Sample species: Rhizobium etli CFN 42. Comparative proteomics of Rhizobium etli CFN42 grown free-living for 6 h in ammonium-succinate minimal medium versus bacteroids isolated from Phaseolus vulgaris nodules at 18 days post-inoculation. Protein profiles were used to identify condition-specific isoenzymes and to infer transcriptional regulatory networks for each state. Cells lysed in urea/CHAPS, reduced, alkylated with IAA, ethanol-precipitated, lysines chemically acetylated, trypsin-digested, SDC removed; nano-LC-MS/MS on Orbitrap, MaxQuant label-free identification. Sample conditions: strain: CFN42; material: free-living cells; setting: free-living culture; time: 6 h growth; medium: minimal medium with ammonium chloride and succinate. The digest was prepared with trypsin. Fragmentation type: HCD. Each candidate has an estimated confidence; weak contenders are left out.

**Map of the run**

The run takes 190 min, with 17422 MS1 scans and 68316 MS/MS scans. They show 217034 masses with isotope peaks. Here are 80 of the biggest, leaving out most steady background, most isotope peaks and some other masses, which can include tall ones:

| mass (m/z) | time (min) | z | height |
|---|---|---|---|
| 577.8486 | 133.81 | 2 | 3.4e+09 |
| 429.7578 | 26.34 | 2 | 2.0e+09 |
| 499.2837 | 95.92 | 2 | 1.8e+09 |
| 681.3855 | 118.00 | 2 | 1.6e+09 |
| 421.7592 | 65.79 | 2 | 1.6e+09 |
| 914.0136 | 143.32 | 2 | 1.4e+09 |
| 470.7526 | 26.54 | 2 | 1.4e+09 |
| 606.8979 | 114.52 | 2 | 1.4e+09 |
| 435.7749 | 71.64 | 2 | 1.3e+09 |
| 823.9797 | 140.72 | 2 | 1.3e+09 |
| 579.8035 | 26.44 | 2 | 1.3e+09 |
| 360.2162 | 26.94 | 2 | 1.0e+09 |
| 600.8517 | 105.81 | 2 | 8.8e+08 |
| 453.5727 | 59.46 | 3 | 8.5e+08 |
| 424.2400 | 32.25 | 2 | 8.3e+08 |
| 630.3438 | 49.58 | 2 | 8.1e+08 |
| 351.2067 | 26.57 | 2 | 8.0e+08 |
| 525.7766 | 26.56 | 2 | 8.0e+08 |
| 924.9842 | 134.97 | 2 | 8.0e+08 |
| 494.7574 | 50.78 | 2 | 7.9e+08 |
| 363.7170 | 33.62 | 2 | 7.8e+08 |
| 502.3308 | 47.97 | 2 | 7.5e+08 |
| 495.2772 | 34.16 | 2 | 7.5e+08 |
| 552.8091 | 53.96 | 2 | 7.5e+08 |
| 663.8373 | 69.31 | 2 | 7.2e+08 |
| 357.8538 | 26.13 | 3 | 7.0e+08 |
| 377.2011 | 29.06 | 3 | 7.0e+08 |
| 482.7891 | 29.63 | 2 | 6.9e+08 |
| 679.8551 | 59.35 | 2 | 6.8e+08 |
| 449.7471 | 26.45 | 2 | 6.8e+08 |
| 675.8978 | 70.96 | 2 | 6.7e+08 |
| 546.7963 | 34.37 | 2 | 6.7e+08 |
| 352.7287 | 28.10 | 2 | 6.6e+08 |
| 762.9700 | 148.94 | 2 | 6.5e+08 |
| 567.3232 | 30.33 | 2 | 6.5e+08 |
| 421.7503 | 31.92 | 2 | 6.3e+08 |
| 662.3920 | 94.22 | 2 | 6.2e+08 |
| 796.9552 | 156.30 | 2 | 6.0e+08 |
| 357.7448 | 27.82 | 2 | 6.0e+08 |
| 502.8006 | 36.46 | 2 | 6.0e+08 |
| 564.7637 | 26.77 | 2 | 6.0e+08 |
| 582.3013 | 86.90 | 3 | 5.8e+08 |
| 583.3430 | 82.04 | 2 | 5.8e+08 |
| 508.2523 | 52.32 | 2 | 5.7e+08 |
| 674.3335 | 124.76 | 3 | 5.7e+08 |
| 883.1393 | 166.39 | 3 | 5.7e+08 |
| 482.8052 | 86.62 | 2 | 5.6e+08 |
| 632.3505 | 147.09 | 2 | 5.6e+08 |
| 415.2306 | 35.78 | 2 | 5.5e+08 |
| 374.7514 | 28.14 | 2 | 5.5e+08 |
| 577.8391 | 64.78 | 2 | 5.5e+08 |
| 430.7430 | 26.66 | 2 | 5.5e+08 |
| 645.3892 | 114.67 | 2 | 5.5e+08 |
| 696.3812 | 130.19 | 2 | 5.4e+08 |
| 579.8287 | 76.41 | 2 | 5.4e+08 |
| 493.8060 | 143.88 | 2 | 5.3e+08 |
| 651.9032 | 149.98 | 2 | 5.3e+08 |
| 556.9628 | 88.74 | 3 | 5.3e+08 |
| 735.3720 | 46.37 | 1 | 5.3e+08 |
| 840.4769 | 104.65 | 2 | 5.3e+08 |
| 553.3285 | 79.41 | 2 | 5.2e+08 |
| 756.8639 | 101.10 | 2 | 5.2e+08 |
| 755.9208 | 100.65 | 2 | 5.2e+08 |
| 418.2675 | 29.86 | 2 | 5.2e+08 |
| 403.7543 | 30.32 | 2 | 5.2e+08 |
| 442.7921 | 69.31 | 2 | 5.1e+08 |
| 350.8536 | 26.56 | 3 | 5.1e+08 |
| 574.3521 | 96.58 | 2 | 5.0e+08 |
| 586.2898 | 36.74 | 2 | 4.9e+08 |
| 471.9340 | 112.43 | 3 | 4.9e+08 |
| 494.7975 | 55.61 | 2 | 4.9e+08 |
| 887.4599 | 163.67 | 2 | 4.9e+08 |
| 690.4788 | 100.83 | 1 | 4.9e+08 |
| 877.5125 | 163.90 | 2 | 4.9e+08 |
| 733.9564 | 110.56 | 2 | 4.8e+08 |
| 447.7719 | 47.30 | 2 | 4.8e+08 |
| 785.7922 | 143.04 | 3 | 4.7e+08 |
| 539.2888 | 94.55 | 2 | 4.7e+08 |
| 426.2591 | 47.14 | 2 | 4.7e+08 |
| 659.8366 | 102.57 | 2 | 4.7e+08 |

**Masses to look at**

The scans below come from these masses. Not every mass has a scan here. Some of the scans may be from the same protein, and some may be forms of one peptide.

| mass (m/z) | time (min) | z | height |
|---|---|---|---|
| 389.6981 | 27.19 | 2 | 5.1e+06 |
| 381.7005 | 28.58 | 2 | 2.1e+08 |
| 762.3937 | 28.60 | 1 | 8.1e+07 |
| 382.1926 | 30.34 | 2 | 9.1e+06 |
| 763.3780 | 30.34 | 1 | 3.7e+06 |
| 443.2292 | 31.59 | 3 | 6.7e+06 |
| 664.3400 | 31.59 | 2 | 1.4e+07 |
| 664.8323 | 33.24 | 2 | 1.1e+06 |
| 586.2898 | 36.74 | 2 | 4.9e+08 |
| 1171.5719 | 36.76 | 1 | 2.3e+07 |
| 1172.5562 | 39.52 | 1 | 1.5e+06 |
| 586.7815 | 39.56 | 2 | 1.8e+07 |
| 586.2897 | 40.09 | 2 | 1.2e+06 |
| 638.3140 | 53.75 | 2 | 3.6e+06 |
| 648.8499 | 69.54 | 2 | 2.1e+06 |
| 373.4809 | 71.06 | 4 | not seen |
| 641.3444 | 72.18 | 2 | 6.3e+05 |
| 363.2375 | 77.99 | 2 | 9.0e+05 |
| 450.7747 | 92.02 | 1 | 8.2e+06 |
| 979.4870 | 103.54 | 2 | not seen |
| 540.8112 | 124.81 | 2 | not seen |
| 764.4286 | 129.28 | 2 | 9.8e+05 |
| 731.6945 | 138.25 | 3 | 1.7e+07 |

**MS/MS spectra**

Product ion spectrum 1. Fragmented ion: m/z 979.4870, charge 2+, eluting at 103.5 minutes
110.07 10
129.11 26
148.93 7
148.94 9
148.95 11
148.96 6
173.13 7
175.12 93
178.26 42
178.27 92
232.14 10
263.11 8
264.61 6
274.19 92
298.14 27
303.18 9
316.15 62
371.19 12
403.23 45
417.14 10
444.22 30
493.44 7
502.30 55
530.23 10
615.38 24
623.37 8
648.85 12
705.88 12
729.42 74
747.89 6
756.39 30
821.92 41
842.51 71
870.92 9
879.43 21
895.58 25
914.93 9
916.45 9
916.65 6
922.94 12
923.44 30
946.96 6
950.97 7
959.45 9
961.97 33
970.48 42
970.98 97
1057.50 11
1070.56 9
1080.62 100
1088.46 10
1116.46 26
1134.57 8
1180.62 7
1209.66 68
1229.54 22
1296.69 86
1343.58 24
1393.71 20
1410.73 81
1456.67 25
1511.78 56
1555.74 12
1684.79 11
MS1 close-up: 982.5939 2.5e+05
Annotated peaks: 110.07: immonium H; 173.13: a2; 175.12: y1; 274.19: y2; 298.14: b3-H2O; 316.15: b3; 403.23: y3; 502.30: y4; 530.23: b5-H2O; 615.38: y5; 648.85: y11^2+; 705.88: y12^2+; 729.42: y6; 747.89: y13-NH3^2+; 756.39: y13^2+; 821.92: y14^2+; 842.51: y7; 870.92: y15-NH3^2+; 879.43: y15^2+; 922.94: y16^2+; 970.48: parent-H2O^2+; 970.98: parent-NH3^2+; 1080.62: y9; 1088.46: a10; 1116.46: b10; 1209.66: y10; 1229.54: b11; 1296.69: y11; 1343.58: b12; 1393.71: y12-NH3; 1410.73: y12; 1456.67: b13; 1511.78: y13; 1555.74: b14; 1684.79: b15
Proposed sequence: LSDMTNSETHLNIVEVR
Certainty: secure

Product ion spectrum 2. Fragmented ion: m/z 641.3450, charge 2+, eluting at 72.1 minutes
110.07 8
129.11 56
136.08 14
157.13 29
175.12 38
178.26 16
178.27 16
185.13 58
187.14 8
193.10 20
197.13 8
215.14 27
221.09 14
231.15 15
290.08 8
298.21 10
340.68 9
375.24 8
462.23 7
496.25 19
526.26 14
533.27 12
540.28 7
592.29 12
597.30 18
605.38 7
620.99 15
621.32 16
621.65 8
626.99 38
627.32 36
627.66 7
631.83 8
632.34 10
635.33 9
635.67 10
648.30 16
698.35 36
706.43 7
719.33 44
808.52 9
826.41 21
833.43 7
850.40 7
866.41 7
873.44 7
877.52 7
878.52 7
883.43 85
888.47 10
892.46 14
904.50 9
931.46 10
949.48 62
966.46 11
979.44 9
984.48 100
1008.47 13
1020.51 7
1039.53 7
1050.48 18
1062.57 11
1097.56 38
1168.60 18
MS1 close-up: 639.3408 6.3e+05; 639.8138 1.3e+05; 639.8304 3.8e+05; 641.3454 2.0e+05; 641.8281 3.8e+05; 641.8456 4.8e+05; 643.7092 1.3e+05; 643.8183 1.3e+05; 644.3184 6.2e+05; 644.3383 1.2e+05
Annotated peaks: 136.08: immonium Y; 157.13: a2; 175.12: y1; 185.13: b2; 187.14: internal LT-CO; 197.13: internal LT-H2O; 215.14: internal LT; 298.21: b3; 340.68: y6-H2O^2+; 526.26: y4; 540.28: y10-H2O^2+; 597.30: y5; 632.34: parent-H2O^2+; 698.35: y6; 826.41: y7; 866.41: y8-NH3; 883.43: y8; 984.48: y9; 1097.56: y10; 1168.60: y11
Proposed sequence: IALTGQTASYTR
Certainty: secure

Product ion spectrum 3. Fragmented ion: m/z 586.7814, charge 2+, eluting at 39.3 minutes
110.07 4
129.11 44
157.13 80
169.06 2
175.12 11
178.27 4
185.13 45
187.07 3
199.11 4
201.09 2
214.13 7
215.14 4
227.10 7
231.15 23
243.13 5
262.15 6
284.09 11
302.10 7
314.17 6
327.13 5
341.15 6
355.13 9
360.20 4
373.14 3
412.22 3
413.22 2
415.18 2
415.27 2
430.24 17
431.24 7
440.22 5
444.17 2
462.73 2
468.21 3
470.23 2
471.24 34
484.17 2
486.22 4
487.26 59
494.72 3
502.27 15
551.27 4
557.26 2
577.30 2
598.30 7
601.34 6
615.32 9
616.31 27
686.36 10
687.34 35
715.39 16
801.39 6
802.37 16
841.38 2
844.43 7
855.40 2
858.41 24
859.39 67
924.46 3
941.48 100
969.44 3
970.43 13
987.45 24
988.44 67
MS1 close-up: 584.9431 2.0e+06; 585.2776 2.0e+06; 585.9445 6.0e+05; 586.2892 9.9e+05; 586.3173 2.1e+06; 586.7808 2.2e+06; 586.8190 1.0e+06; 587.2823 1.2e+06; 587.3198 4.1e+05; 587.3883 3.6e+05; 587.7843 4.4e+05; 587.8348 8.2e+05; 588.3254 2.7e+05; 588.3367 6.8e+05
Annotated peaks: 157.13: a2; 169.06: internal EG-H2O; 175.12: y1; 185.13: b2; 187.07: internal EG; 201.09: internal AQ[+0.9840]; 215.14: internal LE-CO; 243.13: internal LE; 262.15: y2; 284.09: internal EGD-H2O; 302.10: internal EGD; 314.17: b3; 373.14: internal EGDA; 413.22: y4-NH3; 415.18: internal LEGD; 430.24: y4; 468.21: b5-H2O; 470.23: y5-NH3; 486.22: b5; 487.26: y5; 494.72: y10^2+; 551.27: y11^2+; 557.26: b6; 598.30: y6-H2O; 616.31: y6; 687.34: y7; 802.37: y8; 841.38: y9-H2O; 859.39: y9; 970.43: y10-H2O; 988.44: y10
Proposed sequence: ALEGDAQ[+0.9840]GPASR
Certainty: secure

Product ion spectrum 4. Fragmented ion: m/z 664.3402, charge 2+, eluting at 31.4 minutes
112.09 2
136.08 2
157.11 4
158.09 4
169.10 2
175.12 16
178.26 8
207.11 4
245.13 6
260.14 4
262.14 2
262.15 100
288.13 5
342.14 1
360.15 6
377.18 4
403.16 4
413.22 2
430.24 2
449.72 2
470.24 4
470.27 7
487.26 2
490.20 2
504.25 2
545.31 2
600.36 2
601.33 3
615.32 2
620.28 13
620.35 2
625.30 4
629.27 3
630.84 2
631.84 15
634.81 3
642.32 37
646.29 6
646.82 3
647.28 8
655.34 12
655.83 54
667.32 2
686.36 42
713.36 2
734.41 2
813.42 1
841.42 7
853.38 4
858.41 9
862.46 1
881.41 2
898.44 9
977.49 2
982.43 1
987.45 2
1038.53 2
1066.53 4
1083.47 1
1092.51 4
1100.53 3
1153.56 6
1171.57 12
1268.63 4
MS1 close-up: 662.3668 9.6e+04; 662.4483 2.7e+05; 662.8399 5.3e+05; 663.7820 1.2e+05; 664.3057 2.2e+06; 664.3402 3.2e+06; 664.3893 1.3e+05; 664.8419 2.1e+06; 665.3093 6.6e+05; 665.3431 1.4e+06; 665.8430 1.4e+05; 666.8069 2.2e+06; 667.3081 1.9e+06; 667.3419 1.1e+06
Against scan 3, the neutral mass is about 155.12 Da heavier. The peaks in common include scan 3's y1, y2, y4 and y5.
Annotated peaks: 112.09: immonium R-NH3; 157.11: y1-H2O; 158.09: y1-NH3; 169.10: internal PA; 175.12: y1; 245.13: y2-NH3; 262.15: y2; 413.22: y4-NH3; 430.24: y4; 449.72: b9^2+; 470.24: y5-NH3; 470.27: b4; 487.26: y5; 615.32: y6; 625.30: b6-NH3; 642.32: b6; 655.34: parent-H2O^2+; 655.83: parent-NH3^2+; 686.36: y7; 713.36: b7; 813.42: a8; 841.42: b8; 858.41: y9; 881.41: b9-NH3; 898.44: b9; 977.49: b10-H2O; 987.45: y10; 1038.53: a11; 1066.53: b11; 1100.53: y11; 1153.56: b12; 1171.57: y12
Proposed sequence: RALEGDAQGPASR
Certainty: secure

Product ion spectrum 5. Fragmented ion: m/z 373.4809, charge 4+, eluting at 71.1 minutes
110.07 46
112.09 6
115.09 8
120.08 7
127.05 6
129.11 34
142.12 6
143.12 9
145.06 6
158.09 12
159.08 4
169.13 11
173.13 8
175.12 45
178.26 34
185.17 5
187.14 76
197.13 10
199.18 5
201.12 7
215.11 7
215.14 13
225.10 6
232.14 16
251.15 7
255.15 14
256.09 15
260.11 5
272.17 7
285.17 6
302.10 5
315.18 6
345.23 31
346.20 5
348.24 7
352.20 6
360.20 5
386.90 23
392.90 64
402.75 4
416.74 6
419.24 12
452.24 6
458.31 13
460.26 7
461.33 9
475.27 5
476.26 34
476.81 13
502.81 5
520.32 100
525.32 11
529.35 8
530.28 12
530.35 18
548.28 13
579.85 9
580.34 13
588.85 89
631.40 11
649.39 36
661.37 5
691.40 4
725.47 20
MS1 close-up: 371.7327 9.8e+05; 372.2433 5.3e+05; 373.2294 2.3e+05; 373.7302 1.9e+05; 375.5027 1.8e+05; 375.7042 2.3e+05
Annotated peaks: 110.07: immonium H; 112.09: immonium R-NH3; 158.09: y1-NH3; 159.08: internal SA; 173.13: a2; 175.12: y1; 187.14: internal TI-CO; 197.13: internal TI-H2O; 201.12: b2; 215.11: y2-NH3; 215.14: internal TI; 225.10: internal HS; 232.14: y2; 251.15: internal IH; 315.18: internal SAR; 345.23: y3; 352.20: internal TIH; 392.90: y11^3+; 452.24: internal HSAR; 458.31: y4; 460.26: b9^2+; 476.81: y9^2+; 520.32: y10^2+; 579.85: y11-H2O^2+; 580.34: y11-NH3^2+; 588.85: y11^2+; 649.39: b13-H2O^2+; 725.47: y7
Proposed sequence: VTIHSARPGLIIGR with an M+1 precursor
Certainty: secure

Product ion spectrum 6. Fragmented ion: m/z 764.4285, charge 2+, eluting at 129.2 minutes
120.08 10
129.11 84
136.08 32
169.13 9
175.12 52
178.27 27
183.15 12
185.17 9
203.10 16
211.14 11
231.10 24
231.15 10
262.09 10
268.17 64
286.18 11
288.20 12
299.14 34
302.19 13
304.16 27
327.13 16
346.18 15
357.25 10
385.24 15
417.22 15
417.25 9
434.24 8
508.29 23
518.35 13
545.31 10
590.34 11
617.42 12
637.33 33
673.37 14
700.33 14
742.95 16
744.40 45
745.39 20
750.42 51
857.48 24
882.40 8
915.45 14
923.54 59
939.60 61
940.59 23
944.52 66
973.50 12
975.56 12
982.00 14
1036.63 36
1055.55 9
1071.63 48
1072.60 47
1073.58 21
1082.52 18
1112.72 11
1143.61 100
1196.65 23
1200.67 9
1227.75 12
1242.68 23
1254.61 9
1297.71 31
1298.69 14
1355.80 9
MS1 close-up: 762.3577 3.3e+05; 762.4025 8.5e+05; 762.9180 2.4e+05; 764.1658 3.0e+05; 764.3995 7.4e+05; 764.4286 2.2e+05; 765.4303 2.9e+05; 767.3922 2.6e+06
Annotated peaks: 175.12: y1; 268.17: b3-H2O; 286.18: b3; 304.16: y2; 357.25: a4; 385.24: b4; 417.25: y3; 545.31: y4; 673.37: y5; 744.40: y6; 857.48: y7; 944.52: y8; 1055.55: y9-NH3; 1143.61: y10; 1242.68: y11
Proposed sequence: ATLVAQSIAQQLER
Certainty: secure

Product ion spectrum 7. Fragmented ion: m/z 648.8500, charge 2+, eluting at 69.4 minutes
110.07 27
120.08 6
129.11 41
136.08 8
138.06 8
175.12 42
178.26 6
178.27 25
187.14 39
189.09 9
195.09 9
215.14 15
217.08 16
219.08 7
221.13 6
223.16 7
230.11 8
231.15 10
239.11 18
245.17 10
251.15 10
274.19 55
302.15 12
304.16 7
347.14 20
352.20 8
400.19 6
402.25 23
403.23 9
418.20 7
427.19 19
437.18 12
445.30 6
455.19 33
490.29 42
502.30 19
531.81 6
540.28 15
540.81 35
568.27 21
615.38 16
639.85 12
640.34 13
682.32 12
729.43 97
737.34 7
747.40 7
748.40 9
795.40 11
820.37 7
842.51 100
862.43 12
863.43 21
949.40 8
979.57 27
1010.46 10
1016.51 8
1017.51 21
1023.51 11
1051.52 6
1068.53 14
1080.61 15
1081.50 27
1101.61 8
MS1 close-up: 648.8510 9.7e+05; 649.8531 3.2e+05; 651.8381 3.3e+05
Relative to scan 1, this peptide measures about 661.27 Da lighter. The peaks in common include that scan's y1, y2, y3, y4, y5, y6, y7 and y9. Shifted by that mass: that scan's b10 to 455.19 (b4 here), b11 to 568.27 (b5 here), b12 to 682.32 (b6 here), b13 to 795.40 (b7 here), b15 to 1023.51 (b9 here).
Annotated peaks: 110.07: immonium H; 175.12: y1; 189.09: a2; 217.08: b2; 223.16: internal HL-CO; 239.11: internal TH; 251.15: internal HL; 274.19: y2; 352.20: internal THL; 403.23: y3; 427.19: a4; 437.18: b4-H2O; 455.19: b4; 490.29: y8^2+; 502.30: y4; 531.81: y9-H2O^2+; 540.28: a5; 540.81: y9^2+; 568.27: b5; 615.38: y5; 639.85: parent-H2O^2+; 640.34: parent-H2O^2+ 13C; 682.32: b6; 729.43: y6; 795.40: b7; 842.51: y7; 979.57: y8; 1023.51: b9; 1080.61: y9
Proposed sequence: SETHLNIVEVR
Certainty: secure

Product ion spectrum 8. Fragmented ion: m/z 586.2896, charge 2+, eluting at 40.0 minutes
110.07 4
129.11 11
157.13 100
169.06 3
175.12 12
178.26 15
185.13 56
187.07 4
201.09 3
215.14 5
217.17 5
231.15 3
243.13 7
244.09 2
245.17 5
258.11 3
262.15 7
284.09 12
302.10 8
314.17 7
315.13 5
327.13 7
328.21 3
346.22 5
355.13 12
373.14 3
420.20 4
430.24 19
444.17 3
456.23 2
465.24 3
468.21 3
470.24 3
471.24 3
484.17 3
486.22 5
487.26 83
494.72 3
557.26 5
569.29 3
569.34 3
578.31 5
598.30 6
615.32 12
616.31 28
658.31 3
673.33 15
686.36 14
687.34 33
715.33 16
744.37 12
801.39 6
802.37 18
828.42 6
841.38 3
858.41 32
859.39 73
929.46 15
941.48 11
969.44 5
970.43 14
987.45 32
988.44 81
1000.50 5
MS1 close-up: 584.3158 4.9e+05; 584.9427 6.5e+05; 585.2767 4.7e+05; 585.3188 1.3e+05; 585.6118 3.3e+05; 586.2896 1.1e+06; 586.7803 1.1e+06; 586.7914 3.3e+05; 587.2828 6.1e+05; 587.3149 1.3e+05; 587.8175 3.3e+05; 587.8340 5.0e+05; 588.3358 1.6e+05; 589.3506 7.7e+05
Relative to scan 3, this peptide measures about 0.98 Da lighter. Shared peaks include that scan's b2, b3, b5, b6, y1, y2, y4 and y5. Moved by the same mass: scan 3's y6 to 615.32, y7 to 686.36, y8 to 801.39, y9 to 858.41, y10 to 987.45.
Annotated peaks: 157.13: a2; 169.06: internal EG-H2O; 175.12: y1; 185.13: b2; 187.07: internal EG; 215.14: internal LE-CO; 243.13: internal LE; 244.09: internal GDA; 262.15: y2; 284.09: internal EGD-H2O; 302.10: internal EGD; 314.17: b3; 315.13: internal DAQ; 373.14: internal EGDA; 430.24: y4; 468.21: b5-H2O; 470.24: y5-NH3; 486.22: b5; 487.26: y5; 557.26: b6; 598.30: y6-NH3; 615.32: y6; 686.36: y7; 801.39: y8; 841.38: y9-NH3; 858.41: y9; 969.44: y10-H2O; 970.43: y10-NH3; 987.45: y10
Proposed sequence: ALEGDAQGPASR
Certainty: secure

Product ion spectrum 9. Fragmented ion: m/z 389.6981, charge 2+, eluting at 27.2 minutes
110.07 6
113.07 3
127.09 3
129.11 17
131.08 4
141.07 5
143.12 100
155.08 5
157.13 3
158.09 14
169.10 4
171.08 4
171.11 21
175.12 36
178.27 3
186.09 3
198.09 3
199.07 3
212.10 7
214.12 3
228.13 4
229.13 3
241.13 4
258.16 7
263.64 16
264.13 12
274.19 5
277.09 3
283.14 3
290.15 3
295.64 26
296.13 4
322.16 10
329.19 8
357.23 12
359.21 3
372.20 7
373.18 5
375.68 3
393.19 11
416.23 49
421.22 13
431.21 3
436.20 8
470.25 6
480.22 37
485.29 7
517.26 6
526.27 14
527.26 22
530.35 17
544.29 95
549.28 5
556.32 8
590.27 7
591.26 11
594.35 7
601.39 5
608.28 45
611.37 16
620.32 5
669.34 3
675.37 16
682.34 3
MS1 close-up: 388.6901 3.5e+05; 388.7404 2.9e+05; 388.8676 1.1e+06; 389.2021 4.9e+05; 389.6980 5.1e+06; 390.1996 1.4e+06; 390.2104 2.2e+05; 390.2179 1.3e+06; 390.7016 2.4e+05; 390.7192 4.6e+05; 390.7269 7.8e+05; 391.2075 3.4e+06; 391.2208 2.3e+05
Annotated peaks: 143.12: a2; 158.09: y1-NH3; 171.11: b2; 175.12: y1; 258.16: y2-CH4SO; 295.64: y5-H2O^2+; 296.13: y5-NH3^2+; 322.16: y2; 329.19: y3-CH4SO; 393.19: y3; 416.23: y4-CH4SO; 480.22: y4; 544.29: y5-CH4SO; 590.27: y5-H2O; 591.26: y5-NH3; 608.28: y5
Proposed sequence: AVQSAM[+15.9949]R
Certainty: secure

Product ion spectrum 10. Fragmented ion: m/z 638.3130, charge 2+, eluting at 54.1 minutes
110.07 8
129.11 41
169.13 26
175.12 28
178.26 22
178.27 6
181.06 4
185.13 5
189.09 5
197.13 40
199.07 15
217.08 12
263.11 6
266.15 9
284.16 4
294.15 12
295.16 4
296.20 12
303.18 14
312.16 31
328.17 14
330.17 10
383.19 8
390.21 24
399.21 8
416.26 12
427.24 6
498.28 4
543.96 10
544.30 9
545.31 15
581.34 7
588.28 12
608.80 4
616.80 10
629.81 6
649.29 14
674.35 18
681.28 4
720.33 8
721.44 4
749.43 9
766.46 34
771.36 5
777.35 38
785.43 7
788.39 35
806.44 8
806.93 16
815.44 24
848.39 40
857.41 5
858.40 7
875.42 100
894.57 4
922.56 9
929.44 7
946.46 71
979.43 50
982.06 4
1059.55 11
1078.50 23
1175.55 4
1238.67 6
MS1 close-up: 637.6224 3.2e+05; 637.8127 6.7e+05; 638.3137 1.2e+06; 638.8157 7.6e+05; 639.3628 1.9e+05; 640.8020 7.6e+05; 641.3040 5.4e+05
Annotated peaks: 175.12: y1; 185.13: internal LA; 189.09: a2; 199.07: b2-H2O; 217.08: b2; 303.18: y2; 312.16: b3-H2O; 330.17: b3; 383.19: b4-H2O; 416.26: y3; 545.31: y4; 629.81: parent-NH3^2+; 674.35: y5; 771.36: y6-NH3; 788.39: y6; 857.41: y7-H2O; 858.40: y7-NH3; 875.42: y7; 929.44: y8-NH3; 946.46: y8; 1059.55: y9
Proposed sequence: ESLASNEELQR
Certainty: secure

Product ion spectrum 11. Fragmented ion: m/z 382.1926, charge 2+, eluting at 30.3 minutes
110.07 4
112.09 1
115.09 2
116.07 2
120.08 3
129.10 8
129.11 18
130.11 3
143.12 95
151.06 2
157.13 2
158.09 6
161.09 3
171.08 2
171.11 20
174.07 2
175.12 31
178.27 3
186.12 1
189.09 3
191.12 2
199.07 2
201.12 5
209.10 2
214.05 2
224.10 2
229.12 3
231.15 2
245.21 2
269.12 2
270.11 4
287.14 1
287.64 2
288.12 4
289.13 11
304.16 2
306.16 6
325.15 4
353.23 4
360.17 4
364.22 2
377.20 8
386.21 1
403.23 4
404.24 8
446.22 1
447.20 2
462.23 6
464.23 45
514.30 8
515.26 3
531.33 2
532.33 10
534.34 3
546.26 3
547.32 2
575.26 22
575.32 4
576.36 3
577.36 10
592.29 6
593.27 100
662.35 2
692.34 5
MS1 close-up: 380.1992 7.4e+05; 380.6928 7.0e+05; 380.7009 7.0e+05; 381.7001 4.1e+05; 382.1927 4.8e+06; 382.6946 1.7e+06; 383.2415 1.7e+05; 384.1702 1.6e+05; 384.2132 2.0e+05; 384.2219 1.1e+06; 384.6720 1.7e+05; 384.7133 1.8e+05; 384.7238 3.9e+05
Relative to scan 9, this peptide measures about 15.01 Da lighter. Shared peaks include scan 9's b2 and y1. Moved by the same mass: scan 9's y5 to 593.27.
Annotated peaks: 112.09: immonium R-NH3; 143.12: a2; 158.09: y1-NH3; 171.11: b2; 175.12: y1; 201.12: internal VQ[+0.9840]-CO; 224.10: y4-NH3^2+; 229.12: internal VQ[+0.9840]; 270.11: internal Q[+0.9840]SA-H2O; 288.12: internal Q[+0.9840]SA; 289.13: y2-NH3; 306.16: y2; 360.17: y3-NH3; 377.20: y3; 446.22: y4-H2O; 447.20: y4-NH3; 464.23: y4; 575.26: y5-H2O; 593.27: y5; 692.34: y6
Proposed sequence: AVQ[+0.9840]SAMR
Certainty: secure

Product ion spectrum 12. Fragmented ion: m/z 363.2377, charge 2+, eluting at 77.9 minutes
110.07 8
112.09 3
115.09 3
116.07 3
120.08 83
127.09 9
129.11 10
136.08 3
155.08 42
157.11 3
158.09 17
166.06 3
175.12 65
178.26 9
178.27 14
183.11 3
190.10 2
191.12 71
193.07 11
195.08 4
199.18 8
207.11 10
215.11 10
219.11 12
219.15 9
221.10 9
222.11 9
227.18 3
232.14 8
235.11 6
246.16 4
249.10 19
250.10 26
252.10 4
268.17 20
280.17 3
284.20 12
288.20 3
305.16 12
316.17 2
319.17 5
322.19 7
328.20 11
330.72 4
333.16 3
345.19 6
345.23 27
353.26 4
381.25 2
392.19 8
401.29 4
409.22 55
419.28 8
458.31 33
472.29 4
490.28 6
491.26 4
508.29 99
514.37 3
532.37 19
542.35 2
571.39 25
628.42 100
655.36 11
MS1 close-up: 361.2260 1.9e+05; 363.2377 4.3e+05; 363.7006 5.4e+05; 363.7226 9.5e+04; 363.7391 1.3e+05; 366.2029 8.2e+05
Annotated peaks: 112.09: immonium R-NH3; 127.09: a2; 155.08: b2; 157.11: y1-H2O; 158.09: y1-NH3; 175.12: y1; 215.11: y2-NH3; 232.14: y2; 268.17: b3; 284.20: internal GLI; 328.20: y3-NH3; 345.23: y3; 353.26: a4; 381.25: b4; 458.31: y4; 571.39: y5; 628.42: y6
Proposed sequence: PGLIIGR
Certainty: favoured
Not ruled out: PGLIVAR - outside chance

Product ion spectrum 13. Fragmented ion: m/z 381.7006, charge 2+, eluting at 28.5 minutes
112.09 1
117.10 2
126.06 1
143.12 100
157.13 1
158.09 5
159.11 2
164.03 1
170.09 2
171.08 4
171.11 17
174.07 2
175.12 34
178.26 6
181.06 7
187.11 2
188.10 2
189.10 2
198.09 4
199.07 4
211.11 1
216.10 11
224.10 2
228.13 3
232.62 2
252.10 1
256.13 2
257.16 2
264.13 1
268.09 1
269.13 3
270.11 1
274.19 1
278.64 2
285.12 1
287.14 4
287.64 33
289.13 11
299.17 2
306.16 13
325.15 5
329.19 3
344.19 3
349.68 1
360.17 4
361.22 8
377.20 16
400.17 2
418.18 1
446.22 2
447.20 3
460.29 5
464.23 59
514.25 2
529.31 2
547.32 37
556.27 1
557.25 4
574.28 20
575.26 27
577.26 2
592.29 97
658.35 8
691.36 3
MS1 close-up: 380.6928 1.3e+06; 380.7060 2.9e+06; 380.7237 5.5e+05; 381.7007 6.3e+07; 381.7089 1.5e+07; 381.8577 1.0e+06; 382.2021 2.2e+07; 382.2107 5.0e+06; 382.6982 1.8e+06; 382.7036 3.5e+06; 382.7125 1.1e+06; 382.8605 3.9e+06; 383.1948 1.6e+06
Relative to scan 11, this peptide measures about 0.98 Da lighter. Shared peaks include that scan's b2, y1, y2, y3 and y4. Moved by the same mass: scan 11's y5 to 592.29, y6 to 691.36.
Annotated peaks: 112.09: immonium R-NH3; 143.12: a2; 158.09: y1-NH3; 171.11: b2; 175.12: y1; 188.10: internal QS-CO; 198.09: internal QS-H2O; 216.10: internal QS; 224.10: y4-NH3^2+; 228.13: internal VQ; 232.62: y4^2+; 269.13: internal QSA-H2O; 287.14: internal QSA; 287.64: y5-H2O^2+; 289.13: y2-NH3; 299.17: b3; 306.16: y2; 360.17: y3-NH3; 377.20: y3; 418.18: internal QSAM; 446.22: y4-H2O; 447.20: y4-NH3; 464.23: y4; 574.28: y5-H2O; 575.26: y5-NH3; 592.29: y5; 691.36: y6
Proposed sequence: AVQSAMR
Certainty: secure

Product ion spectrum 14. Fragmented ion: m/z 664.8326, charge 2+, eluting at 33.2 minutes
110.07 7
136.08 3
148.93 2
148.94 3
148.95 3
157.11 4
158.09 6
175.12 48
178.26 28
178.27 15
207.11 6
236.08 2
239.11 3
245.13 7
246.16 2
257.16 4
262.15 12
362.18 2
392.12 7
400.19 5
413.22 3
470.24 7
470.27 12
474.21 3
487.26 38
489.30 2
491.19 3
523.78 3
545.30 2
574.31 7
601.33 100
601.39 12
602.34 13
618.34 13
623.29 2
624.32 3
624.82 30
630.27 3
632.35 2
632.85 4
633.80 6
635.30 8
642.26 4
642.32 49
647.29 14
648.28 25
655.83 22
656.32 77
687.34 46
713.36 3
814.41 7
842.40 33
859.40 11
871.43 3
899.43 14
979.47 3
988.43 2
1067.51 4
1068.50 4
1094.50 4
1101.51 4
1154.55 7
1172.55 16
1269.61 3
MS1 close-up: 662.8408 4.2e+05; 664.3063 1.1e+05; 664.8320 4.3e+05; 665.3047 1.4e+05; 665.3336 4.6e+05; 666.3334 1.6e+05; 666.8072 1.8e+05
Compared with scan 4, this peptide measures about 0.98 Da heavier. Recurring here: scan 4's b4, b6, b7, y1, y2 and y5. Moved by the same mass: that scan's b8 to 842.40, b9 to 899.43, b11 to 1067.51, b12 to 1154.55, y7 to 687.34.
Annotated peaks: 157.11: y1-H2O; 158.09: y1-NH3; 175.12: y1; 245.13: y2-NH3; 262.15: y2; 413.22: y4-NH3; 470.24: y5-NH3; 470.27: b4; 487.26: y5; 642.32: b6; 655.83: parent-H2O^2+; 656.32: parent-NH3^2+; 687.34: y7; 713.36: b7; 814.41: a8; 842.40: b8; 859.40: y9; 871.43: a9; 899.43: b9; 988.43: y10; 1067.51: b11; 1101.51: y11; 1154.55: b12; 1172.55: y12
Proposed sequence: RALEGDAQ[+0.9840]GPASR
Certainty: secure

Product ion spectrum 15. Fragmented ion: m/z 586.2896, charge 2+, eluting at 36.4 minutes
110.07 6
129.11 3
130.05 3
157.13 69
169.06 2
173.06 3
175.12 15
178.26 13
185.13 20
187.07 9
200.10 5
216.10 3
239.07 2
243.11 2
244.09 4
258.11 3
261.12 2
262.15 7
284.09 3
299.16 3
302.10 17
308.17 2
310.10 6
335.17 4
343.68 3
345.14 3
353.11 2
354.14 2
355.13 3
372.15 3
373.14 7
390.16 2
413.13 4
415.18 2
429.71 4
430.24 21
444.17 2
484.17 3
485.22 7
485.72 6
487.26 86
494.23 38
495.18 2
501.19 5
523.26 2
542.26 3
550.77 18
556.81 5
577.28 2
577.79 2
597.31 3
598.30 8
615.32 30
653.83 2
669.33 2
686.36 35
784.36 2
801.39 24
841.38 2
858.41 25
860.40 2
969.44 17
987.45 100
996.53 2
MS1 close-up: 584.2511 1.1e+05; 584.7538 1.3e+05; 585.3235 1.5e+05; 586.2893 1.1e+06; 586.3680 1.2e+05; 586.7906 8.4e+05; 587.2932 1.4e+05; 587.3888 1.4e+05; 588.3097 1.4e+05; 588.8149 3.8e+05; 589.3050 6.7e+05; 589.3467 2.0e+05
Same precursor as scan 8, but 4 min earlier. Recurring here: scan 8's y2, y4, y5, y6, y7, y8, y9 and y10.
Annotated peaks: 157.13: a2; 169.06: internal EG-H2O; 173.06: internal GD; 175.12: y1; 185.13: b2; 187.07: internal EG; 200.10: internal AQ; 244.09: internal GDA; 262.15: y2; 284.09: internal EGD-H2O; 299.16: y6-H2O^2+; 302.10: internal EGD; 308.17: y6^2+; 335.17: y7-NH3^2+; 343.68: y7^2+; 372.15: internal GDAQ; 373.14: internal EGDA; 415.18: internal LEGD; 429.71: y9^2+; 430.24: y4; 485.22: y10-H2O^2+; 485.72: y10-NH3^2+; 487.26: y5; 494.23: y10^2+; 542.26: y11-NH3^2+; 550.77: y11^2+; 577.28: parent-H2O^2+; 577.79: parent-H2O^2+ 13C; 597.31: y6-H2O; 598.30: y6-NH3; 615.32: y6; 669.33: y7-NH3; 686.36: y7; 784.36: y8-NH3; 801.39: y8; 841.38: y9-NH3; 858.41: y9; 969.44: y10-H2O; 987.45: y10
Proposed sequence: ALEGDAQGPASR
Certainty: secure

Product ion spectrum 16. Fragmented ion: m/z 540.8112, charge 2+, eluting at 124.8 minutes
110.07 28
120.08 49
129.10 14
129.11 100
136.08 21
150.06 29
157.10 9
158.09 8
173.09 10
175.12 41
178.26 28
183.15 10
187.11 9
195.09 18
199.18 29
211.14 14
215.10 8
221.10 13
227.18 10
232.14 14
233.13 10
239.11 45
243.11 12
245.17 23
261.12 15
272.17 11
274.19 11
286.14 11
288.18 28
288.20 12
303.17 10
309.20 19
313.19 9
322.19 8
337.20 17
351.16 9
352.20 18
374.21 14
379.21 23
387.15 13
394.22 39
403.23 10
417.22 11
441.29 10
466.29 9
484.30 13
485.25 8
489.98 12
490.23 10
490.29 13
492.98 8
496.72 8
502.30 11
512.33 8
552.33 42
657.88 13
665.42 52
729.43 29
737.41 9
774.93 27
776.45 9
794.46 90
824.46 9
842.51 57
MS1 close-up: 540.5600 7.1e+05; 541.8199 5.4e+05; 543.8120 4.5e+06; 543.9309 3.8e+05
Relative to scan 7, this peptide measures about 216.08 Da lighter. Shared peaks include that scan's y1, y2, y3, y4, y6, y7 and y8^2+. Moved by the same mass: scan 7's b4 to 239.11 (b2 here), b5 to 352.20 (b3 here).
Annotated peaks: 110.07: immonium H; 158.09: y1-NH3; 175.12: y1; 239.11: b2; 274.19: y2; 352.20: b3; 403.23: y3; 490.29: y8^2+; 502.30: y4; 729.43: y6; 842.51: y7
Proposed sequence: THLNIVEVR
Certainty: secure

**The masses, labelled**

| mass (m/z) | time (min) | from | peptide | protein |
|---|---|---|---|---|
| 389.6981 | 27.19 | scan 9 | AVQSAM[+15.9949]R | rpsC |
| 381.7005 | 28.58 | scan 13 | AVQSAMR | rpsC |
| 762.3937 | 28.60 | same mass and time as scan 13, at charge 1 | AVQSAMR | rpsC |
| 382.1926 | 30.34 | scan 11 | AVQ[+0.9840]SAMR | rpsC |
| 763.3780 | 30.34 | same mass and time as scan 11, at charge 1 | AVQ[+0.9840]SAMR | rpsC |
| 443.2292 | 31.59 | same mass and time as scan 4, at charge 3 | RALEGDAQGPASR | rpsC |
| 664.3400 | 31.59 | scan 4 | RALEGDAQGPASR | rpsC |
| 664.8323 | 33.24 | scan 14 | RALEGDAQ[+0.9840]GPASR | rpsC |
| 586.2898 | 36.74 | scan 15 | ALEGDAQGPASR | rpsC |
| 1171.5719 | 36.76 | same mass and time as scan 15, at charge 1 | ALEGDAQGPASR | rpsC |
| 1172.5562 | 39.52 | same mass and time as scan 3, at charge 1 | ALEGDAQ[+0.9840]GPASR | rpsC |
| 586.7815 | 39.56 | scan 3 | ALEGDAQ[+0.9840]GPASR | rpsC |
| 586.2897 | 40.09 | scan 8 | ALEGDAQGPASR | rpsC |
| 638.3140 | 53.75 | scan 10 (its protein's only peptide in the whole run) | ESLASNEELQR | Hypothetical conserved protein (Q2K910) (rests on one peptide) |
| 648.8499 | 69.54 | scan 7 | SETHLNIVEVR | rpsC |
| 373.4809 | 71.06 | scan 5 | VTIHSARPGLIIGR with an M+1 precursor | rpsC |
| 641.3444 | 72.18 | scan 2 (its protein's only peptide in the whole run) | IALTGQTASYTR | Hypothetical conserved protein (Q2K724) (rests on one peptide) |
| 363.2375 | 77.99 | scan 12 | PGLIIGR (uncertain) | rpsC, if the peptide is right |
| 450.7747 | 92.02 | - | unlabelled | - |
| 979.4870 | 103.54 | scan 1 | LSDMTNSETHLNIVEVR | rpsC |
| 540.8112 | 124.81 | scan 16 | THLNIVEVR | rpsC |
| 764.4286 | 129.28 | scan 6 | ATLVAQSIAQQLER | rpsC |
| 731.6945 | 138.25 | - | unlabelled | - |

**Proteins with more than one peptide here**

- Scans 1, 3, 4, 5, 6, 7, 8, 9, 11, 13, 14, 15 and 16: 8 peptides of Small ribosomal subunit protein uS3 (rpsC, Q2K9L0). These scans cover residues 66-79, 91-107, 113-126, 137-143 and 218-230 of its 244 residues. Scan 12 may belong here too.